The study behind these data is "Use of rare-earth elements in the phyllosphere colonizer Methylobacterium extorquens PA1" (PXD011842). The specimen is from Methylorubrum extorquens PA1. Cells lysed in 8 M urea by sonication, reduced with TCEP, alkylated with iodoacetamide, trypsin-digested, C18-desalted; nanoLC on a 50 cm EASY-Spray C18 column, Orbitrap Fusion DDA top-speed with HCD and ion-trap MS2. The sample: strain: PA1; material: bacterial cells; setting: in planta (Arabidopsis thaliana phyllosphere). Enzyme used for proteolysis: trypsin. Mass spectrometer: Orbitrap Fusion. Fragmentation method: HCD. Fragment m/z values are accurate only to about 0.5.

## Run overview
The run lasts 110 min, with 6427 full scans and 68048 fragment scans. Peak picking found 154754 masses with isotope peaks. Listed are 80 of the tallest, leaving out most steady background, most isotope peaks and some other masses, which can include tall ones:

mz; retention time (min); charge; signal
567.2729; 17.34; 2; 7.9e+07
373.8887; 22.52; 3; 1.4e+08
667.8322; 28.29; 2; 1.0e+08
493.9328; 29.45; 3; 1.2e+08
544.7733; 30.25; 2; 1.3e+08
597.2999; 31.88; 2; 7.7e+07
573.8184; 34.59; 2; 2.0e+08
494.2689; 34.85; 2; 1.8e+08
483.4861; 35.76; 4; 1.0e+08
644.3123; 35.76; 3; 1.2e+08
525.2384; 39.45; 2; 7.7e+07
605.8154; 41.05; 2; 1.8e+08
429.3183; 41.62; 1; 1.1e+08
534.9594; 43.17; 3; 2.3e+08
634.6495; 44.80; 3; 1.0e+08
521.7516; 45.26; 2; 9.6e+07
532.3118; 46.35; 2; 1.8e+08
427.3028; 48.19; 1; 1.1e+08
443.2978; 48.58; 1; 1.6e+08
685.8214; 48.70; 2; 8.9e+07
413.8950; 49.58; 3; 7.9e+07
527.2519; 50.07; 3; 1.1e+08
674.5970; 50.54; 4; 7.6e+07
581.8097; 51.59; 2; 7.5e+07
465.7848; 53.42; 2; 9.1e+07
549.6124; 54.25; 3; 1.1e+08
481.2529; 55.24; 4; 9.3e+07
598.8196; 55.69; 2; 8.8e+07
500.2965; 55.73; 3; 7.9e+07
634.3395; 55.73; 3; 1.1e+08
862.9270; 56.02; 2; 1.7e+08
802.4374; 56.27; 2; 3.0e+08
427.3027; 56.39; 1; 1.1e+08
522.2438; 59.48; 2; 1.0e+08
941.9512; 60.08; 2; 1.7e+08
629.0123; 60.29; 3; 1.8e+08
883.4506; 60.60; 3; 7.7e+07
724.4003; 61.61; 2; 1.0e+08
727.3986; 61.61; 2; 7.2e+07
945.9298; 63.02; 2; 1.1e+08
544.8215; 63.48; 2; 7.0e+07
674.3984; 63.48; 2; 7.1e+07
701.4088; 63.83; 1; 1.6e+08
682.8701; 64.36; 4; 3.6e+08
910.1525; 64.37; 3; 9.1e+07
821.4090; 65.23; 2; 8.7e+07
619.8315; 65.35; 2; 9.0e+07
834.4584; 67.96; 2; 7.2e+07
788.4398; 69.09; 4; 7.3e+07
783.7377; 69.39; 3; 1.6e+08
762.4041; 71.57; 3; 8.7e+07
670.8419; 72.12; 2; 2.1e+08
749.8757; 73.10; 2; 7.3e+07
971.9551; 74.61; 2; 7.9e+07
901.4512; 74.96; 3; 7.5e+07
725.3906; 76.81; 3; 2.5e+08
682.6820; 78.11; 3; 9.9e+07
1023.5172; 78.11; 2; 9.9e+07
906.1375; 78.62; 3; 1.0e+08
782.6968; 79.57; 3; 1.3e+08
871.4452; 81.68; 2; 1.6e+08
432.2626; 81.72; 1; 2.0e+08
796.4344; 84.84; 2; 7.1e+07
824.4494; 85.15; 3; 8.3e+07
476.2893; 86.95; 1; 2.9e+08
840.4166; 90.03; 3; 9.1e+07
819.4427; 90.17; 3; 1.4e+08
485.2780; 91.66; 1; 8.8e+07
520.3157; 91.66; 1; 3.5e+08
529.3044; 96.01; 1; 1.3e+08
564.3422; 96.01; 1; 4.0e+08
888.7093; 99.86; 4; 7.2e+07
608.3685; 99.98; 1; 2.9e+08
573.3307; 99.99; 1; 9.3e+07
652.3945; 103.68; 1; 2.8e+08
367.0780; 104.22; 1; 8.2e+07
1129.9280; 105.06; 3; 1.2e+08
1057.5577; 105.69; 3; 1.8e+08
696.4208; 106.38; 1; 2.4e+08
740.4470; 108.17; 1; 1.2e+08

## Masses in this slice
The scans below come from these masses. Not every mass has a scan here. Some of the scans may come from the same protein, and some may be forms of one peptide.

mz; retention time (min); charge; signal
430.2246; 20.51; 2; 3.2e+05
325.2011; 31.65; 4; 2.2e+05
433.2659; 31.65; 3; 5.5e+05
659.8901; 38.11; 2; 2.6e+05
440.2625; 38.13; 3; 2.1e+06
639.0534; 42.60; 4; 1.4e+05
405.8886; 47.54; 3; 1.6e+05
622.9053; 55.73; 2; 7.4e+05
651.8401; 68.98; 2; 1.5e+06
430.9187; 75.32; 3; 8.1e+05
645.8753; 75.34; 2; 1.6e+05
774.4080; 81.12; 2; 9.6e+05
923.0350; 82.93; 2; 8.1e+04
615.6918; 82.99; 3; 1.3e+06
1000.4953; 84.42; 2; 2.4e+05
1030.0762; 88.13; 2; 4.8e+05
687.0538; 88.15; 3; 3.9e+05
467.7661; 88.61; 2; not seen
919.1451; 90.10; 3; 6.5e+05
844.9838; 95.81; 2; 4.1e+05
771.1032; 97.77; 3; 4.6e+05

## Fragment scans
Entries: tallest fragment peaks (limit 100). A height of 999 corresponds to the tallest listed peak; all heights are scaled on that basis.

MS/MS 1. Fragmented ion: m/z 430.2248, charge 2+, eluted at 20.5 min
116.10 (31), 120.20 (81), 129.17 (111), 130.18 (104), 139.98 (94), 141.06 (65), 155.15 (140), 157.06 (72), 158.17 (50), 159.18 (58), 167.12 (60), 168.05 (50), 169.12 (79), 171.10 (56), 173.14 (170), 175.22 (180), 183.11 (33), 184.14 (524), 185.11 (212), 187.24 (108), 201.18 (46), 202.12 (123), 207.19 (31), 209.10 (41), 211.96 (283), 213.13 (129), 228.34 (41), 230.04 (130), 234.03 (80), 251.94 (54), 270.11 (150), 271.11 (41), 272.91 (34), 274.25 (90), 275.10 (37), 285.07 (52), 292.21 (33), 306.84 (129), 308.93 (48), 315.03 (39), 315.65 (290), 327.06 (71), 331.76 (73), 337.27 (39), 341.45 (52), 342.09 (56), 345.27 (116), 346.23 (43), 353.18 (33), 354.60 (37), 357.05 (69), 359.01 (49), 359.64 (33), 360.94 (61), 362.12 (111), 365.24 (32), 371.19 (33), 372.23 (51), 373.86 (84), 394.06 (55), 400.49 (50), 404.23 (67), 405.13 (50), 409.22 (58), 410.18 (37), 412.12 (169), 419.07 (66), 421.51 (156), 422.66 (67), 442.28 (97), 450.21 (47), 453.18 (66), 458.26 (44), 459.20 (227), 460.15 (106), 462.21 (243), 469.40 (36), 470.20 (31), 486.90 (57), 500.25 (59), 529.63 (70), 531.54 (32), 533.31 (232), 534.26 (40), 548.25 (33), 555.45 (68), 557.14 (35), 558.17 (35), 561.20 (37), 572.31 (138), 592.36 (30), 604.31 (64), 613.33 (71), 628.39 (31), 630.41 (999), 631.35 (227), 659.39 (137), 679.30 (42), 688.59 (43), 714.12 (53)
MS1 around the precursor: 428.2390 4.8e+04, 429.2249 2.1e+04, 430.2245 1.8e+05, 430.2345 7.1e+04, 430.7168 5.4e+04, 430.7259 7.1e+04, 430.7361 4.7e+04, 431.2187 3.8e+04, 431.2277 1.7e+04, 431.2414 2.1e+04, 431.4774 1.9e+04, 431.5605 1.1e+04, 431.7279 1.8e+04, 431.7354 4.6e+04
Interpretation: QTPATWR
Probability correct: 0.95
From: AsmA-like C-terminal domain-containing protein (KEC54_18655, A0AAX3WAH9, Methylorubrum extorquens)
Fragment ions: W immonium 159.18, y1 175.22, a2 202.12, b2 230.04, y5 2+ 315.65, parent-H2O 2+ 421.51, y3 462.21, y4 533.31, y4 M+1 534.26, y5 630.41, y5 M+1 631.35

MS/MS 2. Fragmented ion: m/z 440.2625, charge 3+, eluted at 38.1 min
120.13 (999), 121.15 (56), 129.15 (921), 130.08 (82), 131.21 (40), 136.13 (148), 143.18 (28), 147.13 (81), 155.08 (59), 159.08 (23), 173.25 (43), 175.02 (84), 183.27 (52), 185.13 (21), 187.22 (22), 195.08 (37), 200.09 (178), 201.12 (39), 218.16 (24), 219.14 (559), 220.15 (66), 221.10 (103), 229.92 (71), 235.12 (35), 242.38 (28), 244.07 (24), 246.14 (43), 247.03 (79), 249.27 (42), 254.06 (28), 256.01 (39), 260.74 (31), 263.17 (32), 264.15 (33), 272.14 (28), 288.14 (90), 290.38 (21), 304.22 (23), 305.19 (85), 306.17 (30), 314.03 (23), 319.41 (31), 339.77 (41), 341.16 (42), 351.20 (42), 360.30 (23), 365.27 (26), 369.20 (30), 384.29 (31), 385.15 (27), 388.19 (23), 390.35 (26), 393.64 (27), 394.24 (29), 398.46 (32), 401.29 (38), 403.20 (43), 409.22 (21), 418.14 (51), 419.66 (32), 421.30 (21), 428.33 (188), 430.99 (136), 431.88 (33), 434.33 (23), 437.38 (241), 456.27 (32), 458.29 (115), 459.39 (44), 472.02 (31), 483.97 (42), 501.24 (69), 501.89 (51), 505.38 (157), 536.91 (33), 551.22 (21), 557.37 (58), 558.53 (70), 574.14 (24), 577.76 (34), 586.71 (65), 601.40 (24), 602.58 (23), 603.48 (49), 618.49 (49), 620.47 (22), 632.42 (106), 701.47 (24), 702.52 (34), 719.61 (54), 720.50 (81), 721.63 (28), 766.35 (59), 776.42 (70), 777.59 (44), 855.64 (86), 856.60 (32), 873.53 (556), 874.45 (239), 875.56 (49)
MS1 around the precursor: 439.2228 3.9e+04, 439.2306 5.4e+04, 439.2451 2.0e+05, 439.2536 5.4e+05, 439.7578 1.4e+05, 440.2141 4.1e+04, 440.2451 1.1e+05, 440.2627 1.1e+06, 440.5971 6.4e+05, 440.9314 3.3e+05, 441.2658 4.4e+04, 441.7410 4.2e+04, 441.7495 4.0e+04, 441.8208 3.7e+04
Interpretation: FVAKPGTLSISAK
Probability correct: 0.99
From: AsmA-like C-terminal domain-containing protein (KEC54_18655, A0AAX3WAH9, Methylorubrum extorquens)
Fragment ions: F immonium 120.13, y1-H2O 129.15, y1 147.13, y2-H2O 200.09, y2 218.16, a2 219.14, y3-NH3 288.14, y3 305.19, b4-H2O or y9-H2O 2+ 428.33, y9 2+ 437.38, y5 505.38, y6 618.49, y8 776.42, y8 M+1 777.59, y9 873.53, y9 M+1 874.45

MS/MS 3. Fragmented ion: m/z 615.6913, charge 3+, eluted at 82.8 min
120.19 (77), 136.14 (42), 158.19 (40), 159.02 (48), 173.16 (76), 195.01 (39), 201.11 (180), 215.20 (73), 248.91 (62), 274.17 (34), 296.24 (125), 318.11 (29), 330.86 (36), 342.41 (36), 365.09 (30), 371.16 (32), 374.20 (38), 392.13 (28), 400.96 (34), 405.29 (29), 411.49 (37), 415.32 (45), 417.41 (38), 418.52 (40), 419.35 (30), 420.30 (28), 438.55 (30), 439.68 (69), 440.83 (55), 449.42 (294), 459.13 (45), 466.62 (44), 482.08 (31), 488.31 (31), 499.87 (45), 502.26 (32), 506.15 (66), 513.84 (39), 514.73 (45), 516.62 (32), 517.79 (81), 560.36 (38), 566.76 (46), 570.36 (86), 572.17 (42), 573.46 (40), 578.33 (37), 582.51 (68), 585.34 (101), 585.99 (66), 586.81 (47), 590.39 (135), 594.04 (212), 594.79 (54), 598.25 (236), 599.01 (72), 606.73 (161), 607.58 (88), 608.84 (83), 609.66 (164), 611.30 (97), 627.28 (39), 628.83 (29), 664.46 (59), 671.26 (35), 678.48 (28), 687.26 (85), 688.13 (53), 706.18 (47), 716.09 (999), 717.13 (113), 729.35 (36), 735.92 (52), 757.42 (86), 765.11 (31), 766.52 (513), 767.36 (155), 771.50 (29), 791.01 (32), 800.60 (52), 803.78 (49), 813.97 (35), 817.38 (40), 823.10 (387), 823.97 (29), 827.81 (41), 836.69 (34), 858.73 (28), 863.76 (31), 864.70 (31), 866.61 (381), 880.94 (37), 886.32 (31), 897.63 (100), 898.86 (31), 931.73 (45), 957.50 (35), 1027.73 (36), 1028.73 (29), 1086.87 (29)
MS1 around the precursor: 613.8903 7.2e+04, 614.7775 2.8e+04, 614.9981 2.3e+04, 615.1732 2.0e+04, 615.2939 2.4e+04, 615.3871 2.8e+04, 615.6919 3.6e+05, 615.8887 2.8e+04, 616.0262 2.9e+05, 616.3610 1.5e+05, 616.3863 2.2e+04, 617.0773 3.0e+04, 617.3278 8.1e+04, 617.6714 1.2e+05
Interpretation: LSLTGFSLEPTIAALRR
Probability correct: 0.99
From: AsmA-like C-terminal domain-containing protein (KEC54_18655, A0AAX3WAH9, Methylorubrum extorquens)
Fragment ions: F immonium 120.19, a2 173.16, b2 201.11, b3-H2O 296.24, b4 415.32, y8 2+ 449.42, y10 2+ 570.36, parent-H2O 3+ 609.66, y12 2+ 687.26, y13 2+ 716.09, y14 2+ 766.52, y7 800.60, y15 2+ 823.10, y16 2+ 866.61, y8 897.63

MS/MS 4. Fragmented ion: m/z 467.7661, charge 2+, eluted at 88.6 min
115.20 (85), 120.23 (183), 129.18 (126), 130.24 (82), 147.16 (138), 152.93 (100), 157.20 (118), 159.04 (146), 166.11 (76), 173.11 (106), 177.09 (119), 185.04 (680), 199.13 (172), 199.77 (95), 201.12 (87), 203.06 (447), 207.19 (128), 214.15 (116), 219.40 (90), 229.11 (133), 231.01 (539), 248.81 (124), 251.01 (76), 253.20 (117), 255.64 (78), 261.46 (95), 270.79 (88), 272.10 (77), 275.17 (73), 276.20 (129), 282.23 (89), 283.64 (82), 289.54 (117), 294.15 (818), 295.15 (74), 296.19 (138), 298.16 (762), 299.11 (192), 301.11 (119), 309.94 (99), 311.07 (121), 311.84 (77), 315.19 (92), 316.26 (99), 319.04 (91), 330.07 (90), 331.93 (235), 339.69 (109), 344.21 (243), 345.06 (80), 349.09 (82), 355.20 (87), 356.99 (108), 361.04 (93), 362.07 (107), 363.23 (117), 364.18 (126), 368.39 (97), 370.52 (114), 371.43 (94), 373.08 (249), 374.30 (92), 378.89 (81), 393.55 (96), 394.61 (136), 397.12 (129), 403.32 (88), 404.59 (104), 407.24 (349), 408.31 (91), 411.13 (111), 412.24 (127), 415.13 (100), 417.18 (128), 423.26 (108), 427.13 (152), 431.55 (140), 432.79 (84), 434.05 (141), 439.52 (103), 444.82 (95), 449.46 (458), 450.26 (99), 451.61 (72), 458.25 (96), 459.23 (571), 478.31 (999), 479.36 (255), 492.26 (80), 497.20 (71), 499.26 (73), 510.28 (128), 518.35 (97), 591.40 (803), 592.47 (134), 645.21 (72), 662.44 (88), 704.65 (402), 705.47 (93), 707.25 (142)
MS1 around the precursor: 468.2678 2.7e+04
Interpretation: DDLLAIFK
Probability correct: 0.99
From: AsmA-like C-terminal domain-containing protein (KEC54_18655, A0AAX3WAH9, Methylorubrum extorquens)
Fragment ions: y1 147.16, a2 203.06, b2 231.01, y2-H2O 276.20, y2 294.15, a3 316.26, b3 344.21, y3 407.24, y3 M+1 408.31, parent-H2O 2+ 459.23, y4 478.31, y4 M+1 479.36, b5-H2O 510.28, y5 591.40, y5 M+1 592.47, y6 704.65, y6 M+1 705.47

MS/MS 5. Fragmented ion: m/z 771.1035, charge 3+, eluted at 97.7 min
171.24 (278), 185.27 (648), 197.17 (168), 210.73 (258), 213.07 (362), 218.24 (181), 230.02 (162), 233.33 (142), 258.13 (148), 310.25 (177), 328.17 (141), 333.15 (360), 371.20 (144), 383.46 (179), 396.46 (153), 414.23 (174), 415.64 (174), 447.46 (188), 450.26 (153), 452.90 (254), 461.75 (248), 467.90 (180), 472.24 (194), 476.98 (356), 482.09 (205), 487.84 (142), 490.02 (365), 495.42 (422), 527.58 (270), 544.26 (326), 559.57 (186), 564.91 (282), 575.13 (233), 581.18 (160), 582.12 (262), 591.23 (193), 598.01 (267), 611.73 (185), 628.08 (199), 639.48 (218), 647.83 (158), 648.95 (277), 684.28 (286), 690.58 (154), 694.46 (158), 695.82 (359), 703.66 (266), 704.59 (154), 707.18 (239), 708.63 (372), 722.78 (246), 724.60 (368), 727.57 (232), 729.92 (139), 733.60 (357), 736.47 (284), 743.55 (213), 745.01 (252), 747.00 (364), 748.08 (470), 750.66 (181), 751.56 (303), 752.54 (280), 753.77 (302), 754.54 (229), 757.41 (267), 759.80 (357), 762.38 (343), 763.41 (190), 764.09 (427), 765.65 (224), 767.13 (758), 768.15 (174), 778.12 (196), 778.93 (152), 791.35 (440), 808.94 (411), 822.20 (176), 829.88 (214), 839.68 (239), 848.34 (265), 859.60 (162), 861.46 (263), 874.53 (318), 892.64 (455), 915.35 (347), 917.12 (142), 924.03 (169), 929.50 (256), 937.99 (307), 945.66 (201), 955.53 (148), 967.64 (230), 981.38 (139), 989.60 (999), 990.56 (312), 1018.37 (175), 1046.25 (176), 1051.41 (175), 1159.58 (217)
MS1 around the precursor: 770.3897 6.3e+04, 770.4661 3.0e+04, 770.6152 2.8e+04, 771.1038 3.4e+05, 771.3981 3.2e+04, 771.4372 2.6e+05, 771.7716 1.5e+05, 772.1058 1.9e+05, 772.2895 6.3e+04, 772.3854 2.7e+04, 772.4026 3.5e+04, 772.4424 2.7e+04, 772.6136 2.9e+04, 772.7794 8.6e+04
Interpretation: VLPVIQSAVGSTGLPTTMLIDAK
Probability correct: 0.99
From: Thiol:disulfide interchange protein (BK022_11515, A0A1S1P650, Methylorubrum extorquens)
Fragment ions: a2 185.27, b2 213.07, y2 218.24, b3 310.25, y3 333.15, y9 2+ 495.42, y6 690.58, y7 791.35, y8 892.64, y9 989.60, y9 M+1 990.56, y11 1159.58

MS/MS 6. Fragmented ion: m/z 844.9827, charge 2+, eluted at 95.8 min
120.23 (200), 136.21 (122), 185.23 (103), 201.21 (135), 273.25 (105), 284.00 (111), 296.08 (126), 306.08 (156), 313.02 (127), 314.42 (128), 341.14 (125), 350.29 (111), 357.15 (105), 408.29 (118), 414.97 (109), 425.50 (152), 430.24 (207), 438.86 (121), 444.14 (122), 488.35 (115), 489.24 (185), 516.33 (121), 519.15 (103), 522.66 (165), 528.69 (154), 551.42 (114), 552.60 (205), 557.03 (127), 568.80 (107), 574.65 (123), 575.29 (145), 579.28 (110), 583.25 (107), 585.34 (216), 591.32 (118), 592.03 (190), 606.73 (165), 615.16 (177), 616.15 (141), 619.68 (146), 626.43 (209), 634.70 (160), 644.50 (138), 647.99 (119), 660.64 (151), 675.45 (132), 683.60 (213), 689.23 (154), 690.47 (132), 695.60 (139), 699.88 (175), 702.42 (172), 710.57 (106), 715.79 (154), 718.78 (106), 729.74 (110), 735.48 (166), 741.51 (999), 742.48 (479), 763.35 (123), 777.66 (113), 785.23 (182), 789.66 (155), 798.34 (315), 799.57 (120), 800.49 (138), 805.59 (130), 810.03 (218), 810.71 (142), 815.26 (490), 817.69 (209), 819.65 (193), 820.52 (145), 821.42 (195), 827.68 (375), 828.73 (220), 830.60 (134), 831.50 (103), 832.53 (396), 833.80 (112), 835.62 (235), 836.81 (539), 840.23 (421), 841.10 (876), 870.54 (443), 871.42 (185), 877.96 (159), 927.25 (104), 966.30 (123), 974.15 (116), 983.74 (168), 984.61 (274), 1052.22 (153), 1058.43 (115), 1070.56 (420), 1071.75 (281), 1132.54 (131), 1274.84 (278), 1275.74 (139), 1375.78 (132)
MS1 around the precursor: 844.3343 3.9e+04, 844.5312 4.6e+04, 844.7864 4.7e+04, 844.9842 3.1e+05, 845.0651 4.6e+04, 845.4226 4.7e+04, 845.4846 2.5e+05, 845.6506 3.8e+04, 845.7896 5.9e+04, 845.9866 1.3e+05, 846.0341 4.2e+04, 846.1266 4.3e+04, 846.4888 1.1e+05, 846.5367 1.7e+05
Compared with scan 3, the neutral mass is about 156.10 Da lighter. Recurring here: scan 3's b2. Shifted by that mass: that scan's y7 to 644.50 (y6 here), y8 to 741.51 (y7 here).
Interpretation: LSLTGFSLEPTIAALR
Probability correct: 0.99
From: AsmA-like C-terminal domain-containing protein (KEC54_18655, A0AAX3WAH9, Methylorubrum extorquens)
Fragment ions: F immonium 120.23, b2 201.21, b3-H2O 296.08, b3 314.42, y4 430.24, a6 591.32, y6-H2O 626.43, y6 644.50, y7 741.51, y7 M+1 742.48, b8 819.65, y8 870.54, y8 M+1 871.42, y9 983.74, y10 1070.56, y10 M+1 1071.75, y12 1274.84, y12 M+1 1275.74, y13 1375.78

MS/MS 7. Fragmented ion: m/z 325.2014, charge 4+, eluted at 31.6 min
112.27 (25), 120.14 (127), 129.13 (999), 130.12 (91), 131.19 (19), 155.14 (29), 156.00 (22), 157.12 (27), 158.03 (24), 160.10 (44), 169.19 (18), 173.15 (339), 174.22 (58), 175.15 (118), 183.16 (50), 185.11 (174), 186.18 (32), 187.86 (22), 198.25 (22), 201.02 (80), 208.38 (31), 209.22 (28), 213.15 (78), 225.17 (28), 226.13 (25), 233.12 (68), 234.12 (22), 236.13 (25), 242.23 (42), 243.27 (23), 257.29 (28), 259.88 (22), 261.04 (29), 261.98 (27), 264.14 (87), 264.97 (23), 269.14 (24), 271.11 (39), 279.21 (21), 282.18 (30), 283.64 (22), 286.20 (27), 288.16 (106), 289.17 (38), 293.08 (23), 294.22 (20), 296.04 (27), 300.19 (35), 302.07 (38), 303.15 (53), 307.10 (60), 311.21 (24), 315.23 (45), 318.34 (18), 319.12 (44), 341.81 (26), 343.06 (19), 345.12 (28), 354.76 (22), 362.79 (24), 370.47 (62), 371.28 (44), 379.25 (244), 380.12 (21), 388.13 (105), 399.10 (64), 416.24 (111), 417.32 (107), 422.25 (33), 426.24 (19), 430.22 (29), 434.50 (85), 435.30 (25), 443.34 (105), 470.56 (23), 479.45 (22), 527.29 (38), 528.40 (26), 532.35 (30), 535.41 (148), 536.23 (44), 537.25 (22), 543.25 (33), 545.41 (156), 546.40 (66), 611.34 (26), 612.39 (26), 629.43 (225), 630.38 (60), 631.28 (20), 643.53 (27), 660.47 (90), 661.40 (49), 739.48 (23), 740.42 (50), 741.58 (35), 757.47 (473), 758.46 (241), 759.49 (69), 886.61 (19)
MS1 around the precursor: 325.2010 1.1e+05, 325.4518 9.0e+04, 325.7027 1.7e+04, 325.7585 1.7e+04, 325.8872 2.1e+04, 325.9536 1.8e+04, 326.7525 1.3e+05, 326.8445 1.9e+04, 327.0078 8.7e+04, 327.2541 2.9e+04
Interpretation: VLSLKPDELRK
Probability correct: 0.99
From: AsmA-like C-terminal domain-containing protein (KEC54_18655, A0AAX3WAH9, Methylorubrum extorquens)
Fragment ions: y1-H2O 129.13, a2 185.11, b2 213.15, b3 300.19, y6 2+ 379.25, y3 416.24, y7-H2O 2+ 434.50, y7 2+ 443.34, y4 545.41, y4 M+1 546.40, y5 660.47, y5 M+1 661.40, y6 757.47, y6 M+1 758.46

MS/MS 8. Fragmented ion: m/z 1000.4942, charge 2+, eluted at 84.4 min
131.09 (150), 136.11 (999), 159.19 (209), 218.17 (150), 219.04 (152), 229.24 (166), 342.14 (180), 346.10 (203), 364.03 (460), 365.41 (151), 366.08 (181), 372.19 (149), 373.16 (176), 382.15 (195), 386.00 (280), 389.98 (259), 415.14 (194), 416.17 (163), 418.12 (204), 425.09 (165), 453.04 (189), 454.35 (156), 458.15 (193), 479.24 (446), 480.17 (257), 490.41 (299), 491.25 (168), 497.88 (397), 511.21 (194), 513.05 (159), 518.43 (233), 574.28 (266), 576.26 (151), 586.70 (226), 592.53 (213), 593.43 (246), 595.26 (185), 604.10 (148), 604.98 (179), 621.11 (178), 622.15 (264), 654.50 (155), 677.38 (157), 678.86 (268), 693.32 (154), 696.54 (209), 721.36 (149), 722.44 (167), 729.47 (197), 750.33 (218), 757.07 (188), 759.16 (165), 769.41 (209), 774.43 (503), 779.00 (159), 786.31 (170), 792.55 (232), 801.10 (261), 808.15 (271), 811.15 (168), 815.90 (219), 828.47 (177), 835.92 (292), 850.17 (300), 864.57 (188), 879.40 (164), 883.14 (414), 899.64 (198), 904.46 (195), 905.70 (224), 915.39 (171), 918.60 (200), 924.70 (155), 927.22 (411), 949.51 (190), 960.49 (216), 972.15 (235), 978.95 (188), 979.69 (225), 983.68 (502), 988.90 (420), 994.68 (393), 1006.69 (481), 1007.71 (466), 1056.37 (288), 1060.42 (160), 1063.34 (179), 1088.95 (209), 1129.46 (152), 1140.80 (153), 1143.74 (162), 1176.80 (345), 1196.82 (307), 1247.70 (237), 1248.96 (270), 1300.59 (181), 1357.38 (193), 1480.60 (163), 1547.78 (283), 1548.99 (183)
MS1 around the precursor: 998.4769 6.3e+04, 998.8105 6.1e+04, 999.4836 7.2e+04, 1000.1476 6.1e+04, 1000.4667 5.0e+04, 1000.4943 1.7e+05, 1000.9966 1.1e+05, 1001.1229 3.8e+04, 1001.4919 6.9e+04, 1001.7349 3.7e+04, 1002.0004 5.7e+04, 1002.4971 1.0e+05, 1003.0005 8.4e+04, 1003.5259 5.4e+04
Interpretation: MSYAGGGEAGITLAEIGFGAK
Probability correct: 0.99
From: AsmA-like C-terminal domain-containing protein (KEC54_18655, A0AAX3WAH9, Methylorubrum extorquens)
Fragment ions: Y immonium 136.11, y2 218.17, b2 219.04, b3 382.15, y5 479.24, y6 592.53, y7 721.36, y17 2+ 774.43, y8 792.55, y9 905.70, b11 994.68, y10 1006.69, y12 1176.80, y13 1247.70, y17 1547.78

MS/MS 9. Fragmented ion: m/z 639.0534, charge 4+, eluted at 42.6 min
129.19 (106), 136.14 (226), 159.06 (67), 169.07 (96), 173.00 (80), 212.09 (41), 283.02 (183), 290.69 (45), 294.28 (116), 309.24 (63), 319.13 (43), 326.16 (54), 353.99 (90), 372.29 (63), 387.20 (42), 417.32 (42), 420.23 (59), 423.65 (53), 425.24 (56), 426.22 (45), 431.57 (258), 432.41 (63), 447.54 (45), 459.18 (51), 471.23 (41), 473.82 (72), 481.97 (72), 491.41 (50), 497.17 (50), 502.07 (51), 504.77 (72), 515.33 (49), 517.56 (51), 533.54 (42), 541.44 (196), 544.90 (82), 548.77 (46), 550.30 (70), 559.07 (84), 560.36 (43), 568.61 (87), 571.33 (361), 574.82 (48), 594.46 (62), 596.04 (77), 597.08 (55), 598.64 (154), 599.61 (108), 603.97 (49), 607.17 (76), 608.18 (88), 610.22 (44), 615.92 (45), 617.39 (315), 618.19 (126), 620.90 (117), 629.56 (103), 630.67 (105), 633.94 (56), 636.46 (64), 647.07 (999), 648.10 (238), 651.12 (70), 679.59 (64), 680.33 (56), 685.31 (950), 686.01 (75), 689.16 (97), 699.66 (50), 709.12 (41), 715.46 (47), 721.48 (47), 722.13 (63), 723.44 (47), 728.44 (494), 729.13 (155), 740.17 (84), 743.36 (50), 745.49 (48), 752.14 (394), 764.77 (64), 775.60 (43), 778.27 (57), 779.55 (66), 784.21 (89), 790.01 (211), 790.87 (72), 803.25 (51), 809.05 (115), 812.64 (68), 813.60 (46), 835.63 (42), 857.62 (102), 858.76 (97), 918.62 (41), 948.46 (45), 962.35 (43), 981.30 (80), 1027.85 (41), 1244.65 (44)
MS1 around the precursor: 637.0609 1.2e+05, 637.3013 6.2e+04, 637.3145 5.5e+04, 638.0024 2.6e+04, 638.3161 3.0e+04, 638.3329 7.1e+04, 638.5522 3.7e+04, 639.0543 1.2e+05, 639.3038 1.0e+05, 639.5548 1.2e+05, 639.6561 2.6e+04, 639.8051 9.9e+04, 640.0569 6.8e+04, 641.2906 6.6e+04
Interpretation: EGNAELNDRYVPNYGMTSGGPRR
Probability correct: 0.95
From: Uncharacterized protein (KEC54_19550, A0AAX3WAX7, Methylorubrum extorquens)
Fragment ions: Y immonium 136.14, a2 159.06, b2-H2O 169.07, b3-H2O 283.02, b4 372.29, y8 2+ or y12 3+ 431.57, y10 2+ 541.44, y15 3+ 571.33, y11 2+ 598.64, y6 629.56, y12 2+ 647.07, y18 3+ 685.31, b7 or y19 3+ 728.44, y20 3+ 752.14, y21 3+ 790.01, y22 3+ 809.05

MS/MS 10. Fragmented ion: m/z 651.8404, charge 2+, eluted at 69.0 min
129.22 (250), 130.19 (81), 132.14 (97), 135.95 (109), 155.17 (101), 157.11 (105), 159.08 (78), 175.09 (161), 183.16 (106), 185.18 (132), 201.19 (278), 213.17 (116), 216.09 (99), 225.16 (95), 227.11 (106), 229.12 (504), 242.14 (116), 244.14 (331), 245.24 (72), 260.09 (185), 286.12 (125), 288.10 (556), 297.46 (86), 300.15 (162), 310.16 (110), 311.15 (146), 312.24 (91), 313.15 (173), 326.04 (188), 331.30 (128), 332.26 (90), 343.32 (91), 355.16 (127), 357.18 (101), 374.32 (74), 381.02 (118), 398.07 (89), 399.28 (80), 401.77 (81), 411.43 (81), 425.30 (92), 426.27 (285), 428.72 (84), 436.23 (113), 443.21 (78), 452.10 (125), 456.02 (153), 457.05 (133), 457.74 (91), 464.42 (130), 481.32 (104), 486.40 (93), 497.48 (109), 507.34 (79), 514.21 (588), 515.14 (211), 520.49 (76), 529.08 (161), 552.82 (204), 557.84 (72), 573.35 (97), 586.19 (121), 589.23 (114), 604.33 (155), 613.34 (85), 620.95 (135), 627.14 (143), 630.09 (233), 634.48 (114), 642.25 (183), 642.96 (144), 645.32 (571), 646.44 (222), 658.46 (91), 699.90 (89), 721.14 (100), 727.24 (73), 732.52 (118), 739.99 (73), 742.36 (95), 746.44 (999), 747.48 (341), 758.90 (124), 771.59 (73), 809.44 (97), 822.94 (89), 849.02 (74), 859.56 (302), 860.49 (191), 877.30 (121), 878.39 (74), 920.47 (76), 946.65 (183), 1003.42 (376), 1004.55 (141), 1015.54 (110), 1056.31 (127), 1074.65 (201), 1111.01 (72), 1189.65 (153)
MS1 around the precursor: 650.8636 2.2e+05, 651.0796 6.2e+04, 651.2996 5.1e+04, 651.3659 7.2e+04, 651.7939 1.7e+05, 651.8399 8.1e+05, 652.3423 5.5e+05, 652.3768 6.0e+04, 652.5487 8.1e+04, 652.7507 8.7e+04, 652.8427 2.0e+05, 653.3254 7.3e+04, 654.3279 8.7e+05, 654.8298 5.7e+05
Interpretation: LDAGSLTMPELR
Probability correct: 0.99
From: AsmA-like C-terminal domain-containing protein (KEC54_18655, A0AAX3WAH9, Methylorubrum extorquens)
Fragment ions: y1-H2O 157.11, y1 175.09, a2 201.19, b2 229.12, y2 288.10, b3 300.15, b4 357.18, b5-H2O 426.27, y4 514.21, y4 M+1 515.14, parent-H2O 2+ 642.96, y5 645.32, y5 M+1 646.44, b7 658.46, y6 746.44, y6 M+1 747.48, b8-H2O 771.59, y7 859.56, y7 M+1 860.49, y8 946.65, y9 1003.42, y9 M+1 1004.55, b10 1015.54, y10 1074.65, y11 1189.65

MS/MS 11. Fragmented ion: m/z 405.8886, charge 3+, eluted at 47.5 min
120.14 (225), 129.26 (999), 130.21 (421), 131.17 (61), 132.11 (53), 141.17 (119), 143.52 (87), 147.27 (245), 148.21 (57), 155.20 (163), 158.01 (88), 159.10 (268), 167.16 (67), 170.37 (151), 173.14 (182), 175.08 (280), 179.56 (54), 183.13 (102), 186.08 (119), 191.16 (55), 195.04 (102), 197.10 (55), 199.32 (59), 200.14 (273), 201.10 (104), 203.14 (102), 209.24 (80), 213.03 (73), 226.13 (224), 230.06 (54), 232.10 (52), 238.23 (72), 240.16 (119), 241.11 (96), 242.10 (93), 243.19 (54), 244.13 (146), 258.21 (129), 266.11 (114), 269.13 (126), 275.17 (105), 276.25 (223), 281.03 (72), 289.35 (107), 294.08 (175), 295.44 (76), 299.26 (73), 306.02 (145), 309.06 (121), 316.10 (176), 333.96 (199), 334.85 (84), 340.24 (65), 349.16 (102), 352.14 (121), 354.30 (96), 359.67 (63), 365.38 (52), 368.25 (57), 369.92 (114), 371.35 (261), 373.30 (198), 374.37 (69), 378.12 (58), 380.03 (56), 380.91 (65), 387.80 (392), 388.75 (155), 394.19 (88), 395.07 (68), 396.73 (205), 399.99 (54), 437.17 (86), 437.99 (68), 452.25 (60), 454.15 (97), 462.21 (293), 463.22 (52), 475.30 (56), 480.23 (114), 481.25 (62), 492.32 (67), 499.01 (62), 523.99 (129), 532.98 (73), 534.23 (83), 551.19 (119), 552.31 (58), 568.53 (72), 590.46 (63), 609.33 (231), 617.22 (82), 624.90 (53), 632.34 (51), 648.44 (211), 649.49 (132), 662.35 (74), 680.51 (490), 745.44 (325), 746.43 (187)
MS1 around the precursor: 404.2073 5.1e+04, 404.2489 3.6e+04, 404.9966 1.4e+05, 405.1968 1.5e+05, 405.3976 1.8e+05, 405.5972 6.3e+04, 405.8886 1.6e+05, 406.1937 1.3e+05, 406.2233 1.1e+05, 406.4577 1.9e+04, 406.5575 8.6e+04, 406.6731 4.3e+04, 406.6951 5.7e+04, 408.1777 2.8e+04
Interpretation: NLDKPPAWFK
Probability correct: 0.99
From: Thiol:disulfide interchange protein (BK022_11515, A0A1S1P650, Methylorubrum extorquens)
Fragment ions: F immonium 120.14, y1-H2O 129.26, y1 147.27, W immonium 159.10, a2 200.14, y2 294.08, y6 2+ 373.30, y3 480.23, y5 648.44, y6 745.44, y6 M+1 746.43

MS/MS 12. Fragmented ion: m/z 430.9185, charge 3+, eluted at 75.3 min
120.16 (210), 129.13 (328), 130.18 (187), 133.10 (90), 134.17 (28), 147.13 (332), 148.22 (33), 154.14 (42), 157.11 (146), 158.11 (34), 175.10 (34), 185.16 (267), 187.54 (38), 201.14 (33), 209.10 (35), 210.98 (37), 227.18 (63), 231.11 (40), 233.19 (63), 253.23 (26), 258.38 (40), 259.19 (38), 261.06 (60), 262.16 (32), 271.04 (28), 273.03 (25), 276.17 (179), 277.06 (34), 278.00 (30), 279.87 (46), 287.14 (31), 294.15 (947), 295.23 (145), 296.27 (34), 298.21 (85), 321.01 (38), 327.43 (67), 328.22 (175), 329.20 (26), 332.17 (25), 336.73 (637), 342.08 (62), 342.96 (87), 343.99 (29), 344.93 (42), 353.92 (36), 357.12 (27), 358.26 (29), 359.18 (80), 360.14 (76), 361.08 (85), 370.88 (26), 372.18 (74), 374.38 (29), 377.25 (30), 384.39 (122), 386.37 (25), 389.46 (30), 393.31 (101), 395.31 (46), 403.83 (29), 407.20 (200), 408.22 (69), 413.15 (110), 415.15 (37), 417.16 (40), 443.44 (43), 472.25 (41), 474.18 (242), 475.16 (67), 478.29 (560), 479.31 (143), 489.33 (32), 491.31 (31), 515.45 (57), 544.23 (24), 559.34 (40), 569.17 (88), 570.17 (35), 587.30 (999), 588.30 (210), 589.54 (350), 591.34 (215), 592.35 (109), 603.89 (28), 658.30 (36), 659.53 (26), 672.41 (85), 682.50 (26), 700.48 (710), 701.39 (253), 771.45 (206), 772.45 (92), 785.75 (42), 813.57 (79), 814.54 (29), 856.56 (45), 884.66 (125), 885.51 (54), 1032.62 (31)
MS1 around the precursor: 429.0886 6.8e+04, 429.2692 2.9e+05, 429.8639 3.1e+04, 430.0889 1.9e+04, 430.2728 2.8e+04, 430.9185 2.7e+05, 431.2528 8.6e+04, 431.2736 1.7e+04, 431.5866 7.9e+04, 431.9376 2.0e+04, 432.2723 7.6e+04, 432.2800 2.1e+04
Relative to scan 4, this peptide measures about 356.22 Da heavier. Shared peaks include that scan's y1, y2, y4 and y5. Shifted by that mass: scan 4's b2 to 587.30 (b5 here), b3 to 700.48 (b6 here).
Interpretation: LSRDDLLAIFK
Probability correct: 0.99
From: AsmA-like C-terminal domain-containing protein (KEC54_18655, A0AAX3WAH9, Methylorubrum extorquens)
Fragment ions: F immonium 120.16, y1-H2O 129.13, y1 147.13, b2 201.14, y2-H2O 276.17, y2 294.15, y10 3+ 393.31, y3 or b7 2+ 407.20, b4 472.25, y4 478.29, y4 M+1 479.31, b5 587.30, b5 M+1 588.30, y10 2+ 589.54, y5 591.34, y5 M+1 592.35, b6 700.48, b6 M+1 701.39

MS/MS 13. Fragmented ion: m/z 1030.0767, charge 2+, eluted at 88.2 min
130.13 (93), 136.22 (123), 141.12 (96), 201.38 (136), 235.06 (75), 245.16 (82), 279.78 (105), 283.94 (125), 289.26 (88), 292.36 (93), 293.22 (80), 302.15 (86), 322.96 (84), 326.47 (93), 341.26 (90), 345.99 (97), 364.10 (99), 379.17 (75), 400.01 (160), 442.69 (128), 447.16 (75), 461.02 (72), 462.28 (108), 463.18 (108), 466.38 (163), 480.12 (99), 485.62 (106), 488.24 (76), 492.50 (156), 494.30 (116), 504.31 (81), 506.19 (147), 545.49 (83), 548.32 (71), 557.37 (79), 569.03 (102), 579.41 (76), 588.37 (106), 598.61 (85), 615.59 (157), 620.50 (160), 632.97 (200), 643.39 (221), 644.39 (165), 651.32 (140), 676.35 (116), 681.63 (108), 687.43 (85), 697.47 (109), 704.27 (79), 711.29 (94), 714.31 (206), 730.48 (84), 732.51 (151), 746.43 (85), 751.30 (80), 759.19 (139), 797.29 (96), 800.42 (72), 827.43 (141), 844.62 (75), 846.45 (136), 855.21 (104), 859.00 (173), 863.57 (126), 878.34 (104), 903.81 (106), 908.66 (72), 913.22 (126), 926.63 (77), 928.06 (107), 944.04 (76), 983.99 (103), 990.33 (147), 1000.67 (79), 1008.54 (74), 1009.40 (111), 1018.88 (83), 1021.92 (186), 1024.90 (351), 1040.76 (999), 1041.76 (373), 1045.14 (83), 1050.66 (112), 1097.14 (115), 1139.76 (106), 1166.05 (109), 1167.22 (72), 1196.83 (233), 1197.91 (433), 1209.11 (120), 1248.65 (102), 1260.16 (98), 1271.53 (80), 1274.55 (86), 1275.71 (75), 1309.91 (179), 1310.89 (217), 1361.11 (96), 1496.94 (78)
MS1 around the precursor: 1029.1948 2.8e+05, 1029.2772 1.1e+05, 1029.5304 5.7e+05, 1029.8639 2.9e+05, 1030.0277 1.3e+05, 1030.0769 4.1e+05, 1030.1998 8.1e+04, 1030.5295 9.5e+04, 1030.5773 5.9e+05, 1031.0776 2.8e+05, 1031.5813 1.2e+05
Interpretation: EYVTASVIGVPVILGNSAAAK
Probability correct: 0.99
From: AsmA-like C-terminal domain-containing protein (KEC54_18655, A0AAX3WAH9, Methylorubrum extorquens)
Fragment ions: y1-NH3 130.13, Y immonium 136.22, y3 289.26, y5 447.16, b6 651.32, b7-H2O 732.51, y9 844.62, b8 863.57, y10-NH3 926.63, y11 1040.76, y11 M+1 1041.76, y12 1139.76, y13 1196.83, b12-H2O 1197.91, y14 1309.91, b13-H2O 1310.89

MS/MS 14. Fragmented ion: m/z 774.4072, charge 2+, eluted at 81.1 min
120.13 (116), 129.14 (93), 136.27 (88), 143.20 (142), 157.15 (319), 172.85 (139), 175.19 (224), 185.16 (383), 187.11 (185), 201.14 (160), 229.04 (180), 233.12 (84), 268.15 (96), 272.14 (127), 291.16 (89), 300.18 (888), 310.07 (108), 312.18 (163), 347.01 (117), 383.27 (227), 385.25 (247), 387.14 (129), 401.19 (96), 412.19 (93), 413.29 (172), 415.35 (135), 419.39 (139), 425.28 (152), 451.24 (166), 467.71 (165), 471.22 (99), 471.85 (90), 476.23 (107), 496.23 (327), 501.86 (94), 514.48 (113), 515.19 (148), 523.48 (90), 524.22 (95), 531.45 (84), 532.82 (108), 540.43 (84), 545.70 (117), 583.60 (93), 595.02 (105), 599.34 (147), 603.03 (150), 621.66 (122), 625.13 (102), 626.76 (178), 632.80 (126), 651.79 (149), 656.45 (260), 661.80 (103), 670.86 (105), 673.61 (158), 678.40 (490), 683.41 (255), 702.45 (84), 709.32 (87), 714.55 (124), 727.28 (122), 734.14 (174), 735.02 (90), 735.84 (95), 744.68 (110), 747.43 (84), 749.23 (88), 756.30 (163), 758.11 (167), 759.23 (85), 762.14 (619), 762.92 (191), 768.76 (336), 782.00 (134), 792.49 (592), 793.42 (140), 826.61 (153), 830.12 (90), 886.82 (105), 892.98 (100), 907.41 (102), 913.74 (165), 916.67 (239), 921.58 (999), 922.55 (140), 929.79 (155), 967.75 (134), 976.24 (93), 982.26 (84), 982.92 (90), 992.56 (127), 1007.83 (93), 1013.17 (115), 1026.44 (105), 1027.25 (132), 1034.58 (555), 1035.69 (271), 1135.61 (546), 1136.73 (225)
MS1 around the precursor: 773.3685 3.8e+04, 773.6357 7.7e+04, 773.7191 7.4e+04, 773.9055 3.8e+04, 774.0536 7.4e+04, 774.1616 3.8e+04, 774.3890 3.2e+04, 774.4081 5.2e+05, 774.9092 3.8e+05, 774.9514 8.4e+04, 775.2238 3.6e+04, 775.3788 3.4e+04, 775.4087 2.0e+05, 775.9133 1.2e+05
Interpretation: ALDLTLENGGLFER
Probability correct: 0.99
From: AsmA-like C-terminal domain-containing protein (KEC54_18655, A0AAX3WAH9, Methylorubrum extorquens)
Fragment ions: F immonium 120.13, a2 157.15, y1 175.19, b2 185.16, a3 272.14, b3 300.18, a4 385.25, b4 413.29, y3 451.24, b5-H2O 496.23, b5 514.48, y6 678.40, y7 792.49, y7 M+1 793.42, y8 921.58, y8 M+1 922.55, y9 1034.58, y9 M+1 1035.69, y10 1135.61, y10 M+1 1136.73

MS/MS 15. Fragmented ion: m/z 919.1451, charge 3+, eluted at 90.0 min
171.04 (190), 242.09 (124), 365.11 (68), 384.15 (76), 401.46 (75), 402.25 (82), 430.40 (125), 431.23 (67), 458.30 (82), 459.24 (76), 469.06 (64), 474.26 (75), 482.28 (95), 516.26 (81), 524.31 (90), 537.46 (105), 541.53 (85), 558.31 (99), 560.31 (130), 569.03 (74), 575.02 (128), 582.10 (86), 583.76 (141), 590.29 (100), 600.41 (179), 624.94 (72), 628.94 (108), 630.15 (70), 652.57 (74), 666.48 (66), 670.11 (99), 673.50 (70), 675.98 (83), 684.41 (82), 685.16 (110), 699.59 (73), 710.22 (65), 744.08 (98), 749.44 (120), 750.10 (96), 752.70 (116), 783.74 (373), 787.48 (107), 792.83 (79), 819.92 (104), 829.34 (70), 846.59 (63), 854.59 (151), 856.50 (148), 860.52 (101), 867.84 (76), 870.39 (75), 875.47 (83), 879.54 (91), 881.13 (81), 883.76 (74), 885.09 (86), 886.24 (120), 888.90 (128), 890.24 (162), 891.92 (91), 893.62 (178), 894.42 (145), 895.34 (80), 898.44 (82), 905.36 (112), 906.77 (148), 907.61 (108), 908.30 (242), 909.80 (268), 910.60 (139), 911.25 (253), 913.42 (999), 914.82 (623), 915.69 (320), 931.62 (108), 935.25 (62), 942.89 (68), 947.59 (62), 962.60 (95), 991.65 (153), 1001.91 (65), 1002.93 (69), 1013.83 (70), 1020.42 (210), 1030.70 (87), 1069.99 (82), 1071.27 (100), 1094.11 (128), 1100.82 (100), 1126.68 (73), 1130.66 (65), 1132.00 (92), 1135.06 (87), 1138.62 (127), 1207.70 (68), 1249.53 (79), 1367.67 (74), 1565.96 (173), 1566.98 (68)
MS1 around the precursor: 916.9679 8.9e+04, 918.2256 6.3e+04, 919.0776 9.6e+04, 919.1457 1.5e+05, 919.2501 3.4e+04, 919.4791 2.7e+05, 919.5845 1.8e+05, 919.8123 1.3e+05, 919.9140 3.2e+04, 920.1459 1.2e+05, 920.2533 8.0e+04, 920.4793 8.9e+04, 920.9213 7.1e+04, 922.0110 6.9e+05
Interpretation: SGDGLGMVDVSTAPTPAAVLDKLEVNAK
Probability correct: 0.99
From: AsmA-like C-terminal domain-containing protein (KEC54_18655, A0AAX3WAH9, Methylorubrum extorquens)
Fragment ions: b3-H2O 242.09, y7 2+ 401.46, b6-H2O 469.06, y5 560.31, a7 590.29, y11 2+ or b7-H2O 600.41, y6 673.50, y13 2+ 684.41, y15 2+ 783.74, y27 3+ 890.24, y8-H2O 898.44, b10 931.62, y19 2+ 962.60, y20 2+ 1020.42, y21 2+ 1069.99, y22 2+ 1135.06, y13 1367.67, y15 1565.96, y15 M+1 1566.98

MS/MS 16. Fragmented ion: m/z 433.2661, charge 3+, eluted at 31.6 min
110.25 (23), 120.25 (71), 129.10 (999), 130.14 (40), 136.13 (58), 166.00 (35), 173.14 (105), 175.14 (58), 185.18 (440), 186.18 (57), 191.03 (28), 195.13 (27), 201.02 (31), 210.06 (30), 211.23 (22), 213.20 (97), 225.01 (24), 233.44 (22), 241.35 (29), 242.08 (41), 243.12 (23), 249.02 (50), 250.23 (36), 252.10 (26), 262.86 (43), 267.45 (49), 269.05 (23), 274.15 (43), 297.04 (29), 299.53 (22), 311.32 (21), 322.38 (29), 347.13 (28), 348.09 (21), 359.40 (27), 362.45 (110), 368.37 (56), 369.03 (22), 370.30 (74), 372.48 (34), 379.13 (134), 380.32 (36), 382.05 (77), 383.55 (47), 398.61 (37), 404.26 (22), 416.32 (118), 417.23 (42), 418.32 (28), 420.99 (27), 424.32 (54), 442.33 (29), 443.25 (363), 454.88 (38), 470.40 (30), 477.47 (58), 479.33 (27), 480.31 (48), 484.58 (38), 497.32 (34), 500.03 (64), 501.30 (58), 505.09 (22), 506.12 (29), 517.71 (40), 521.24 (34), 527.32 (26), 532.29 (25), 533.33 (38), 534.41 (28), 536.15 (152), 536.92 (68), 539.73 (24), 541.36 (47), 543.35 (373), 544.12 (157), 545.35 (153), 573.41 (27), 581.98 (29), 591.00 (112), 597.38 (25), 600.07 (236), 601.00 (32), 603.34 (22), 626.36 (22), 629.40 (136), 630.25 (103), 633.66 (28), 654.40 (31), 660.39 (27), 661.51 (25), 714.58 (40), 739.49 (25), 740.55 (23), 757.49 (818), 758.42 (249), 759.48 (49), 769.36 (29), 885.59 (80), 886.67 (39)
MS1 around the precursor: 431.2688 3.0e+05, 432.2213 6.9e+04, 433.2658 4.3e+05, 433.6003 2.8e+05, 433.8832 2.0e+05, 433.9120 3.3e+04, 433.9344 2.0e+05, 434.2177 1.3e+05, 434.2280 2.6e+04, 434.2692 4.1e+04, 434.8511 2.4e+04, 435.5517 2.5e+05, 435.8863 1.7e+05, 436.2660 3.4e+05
Same neutral mass as scan 7, at another charge and at about the same time. Recurring here: that scan's b2, y3, y4, y5, y6 and y7 2+.
Interpretation: VLSLKPDELRK
Probability correct: 0.99
From: AsmA-like C-terminal domain-containing protein (KEC54_18655, A0AAX3WAH9, Methylorubrum extorquens)
Fragment ions: y1-H2O 129.10, a2 185.18, b2 213.20, y3 416.32, y3 M+1 417.23, y7 2+ 443.25, b5 541.36, y9 2+ 543.35, y4 545.35, y10-H2O 2+ 591.00, y10 2+ 600.07, y5 660.39, y6 757.49, y6 M+1 758.42, y7 885.59, y7 M+1 886.67

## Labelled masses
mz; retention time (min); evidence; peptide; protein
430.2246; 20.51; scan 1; QTPATWR; AsmA-like C-terminal domain-containing protein (A0AAX3WAH9)
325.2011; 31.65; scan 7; VLSLKPDELRK; AsmA-like C-terminal domain-containing protein (A0AAX3WAH9)
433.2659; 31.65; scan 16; VLSLKPDELRK; AsmA-like C-terminal domain-containing protein (A0AAX3WAH9)
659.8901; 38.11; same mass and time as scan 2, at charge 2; FVAKPGTLSISAK; AsmA-like C-terminal domain-containing protein (A0AAX3WAH9)
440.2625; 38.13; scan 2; FVAKPGTLSISAK; AsmA-like C-terminal domain-containing protein (A0AAX3WAH9)
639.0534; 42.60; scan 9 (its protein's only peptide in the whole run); EGNAELNDRYVPNYGMTSGGPRR; Uncharacterized protein (A0AAX3WAX7) (rests on one peptide)
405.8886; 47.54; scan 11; NLDKPPAWFK; Thiol:disulfide interchange protein (A0A1S1P650)
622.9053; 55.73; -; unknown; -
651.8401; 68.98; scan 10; LDAGSLTMPELR; AsmA-like C-terminal domain-containing protein (A0AAX3WAH9)
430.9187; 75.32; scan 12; LSRDDLLAIFK; AsmA-like C-terminal domain-containing protein (A0AAX3WAH9)
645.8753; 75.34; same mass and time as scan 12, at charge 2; LSRDDLLAIFK; AsmA-like C-terminal domain-containing protein (A0AAX3WAH9)
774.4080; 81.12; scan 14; ALDLTLENGGLFER; AsmA-like C-terminal domain-containing protein (A0AAX3WAH9)
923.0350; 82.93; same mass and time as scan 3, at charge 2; LSLTGFSLEPTIAALRR; AsmA-like C-terminal domain-containing protein (A0AAX3WAH9)
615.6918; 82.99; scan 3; LSLTGFSLEPTIAALRR; AsmA-like C-terminal domain-containing protein (A0AAX3WAH9)
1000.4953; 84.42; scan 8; MSYAGGGEAGITLAEIGFGAK; AsmA-like C-terminal domain-containing protein (A0AAX3WAH9)
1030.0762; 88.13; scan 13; EYVTASVIGVPVILGNSAAAK; AsmA-like C-terminal domain-containing protein (A0AAX3WAH9)
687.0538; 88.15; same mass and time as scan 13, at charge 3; EYVTASVIGVPVILGNSAAAK; AsmA-like C-terminal domain-containing protein (A0AAX3WAH9)
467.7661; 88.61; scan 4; DDLLAIFK; AsmA-like C-terminal domain-containing protein (A0AAX3WAH9)
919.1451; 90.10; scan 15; SGDGLGMVDVSTAPTPAAVLDKLEVNAK; AsmA-like C-terminal domain-containing protein (A0AAX3WAH9)
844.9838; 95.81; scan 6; LSLTGFSLEPTIAALR; AsmA-like C-terminal domain-containing protein (A0AAX3WAH9)
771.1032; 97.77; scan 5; VLPVIQSAVGSTGLPTTMLIDAK; Thiol:disulfide interchange protein (A0A1S1P650)

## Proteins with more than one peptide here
- Scans 1, 2, 3, 4, 6, 7, 8, 10, 12, 13, 14, 15 and 16: 12 peptides of AsmA-like C-terminal domain-containing protein (KEC54_18655, A0AAX3WAH9, Methylorubrum extorquens). These scans cover residues 71-81, 102-113, 226-232, 293-313, 322-338, 527-540, 548-579, 588-600 and 603-630 of its 632 residues.
- Scans 5 and 11: 2 peptides of Thiol:disulfide interchange protein (BK022_11515, A0A1S1P650, Methylorubrum extorquens). These scans cover residues 81-90 and 107-129 of its 159 residues.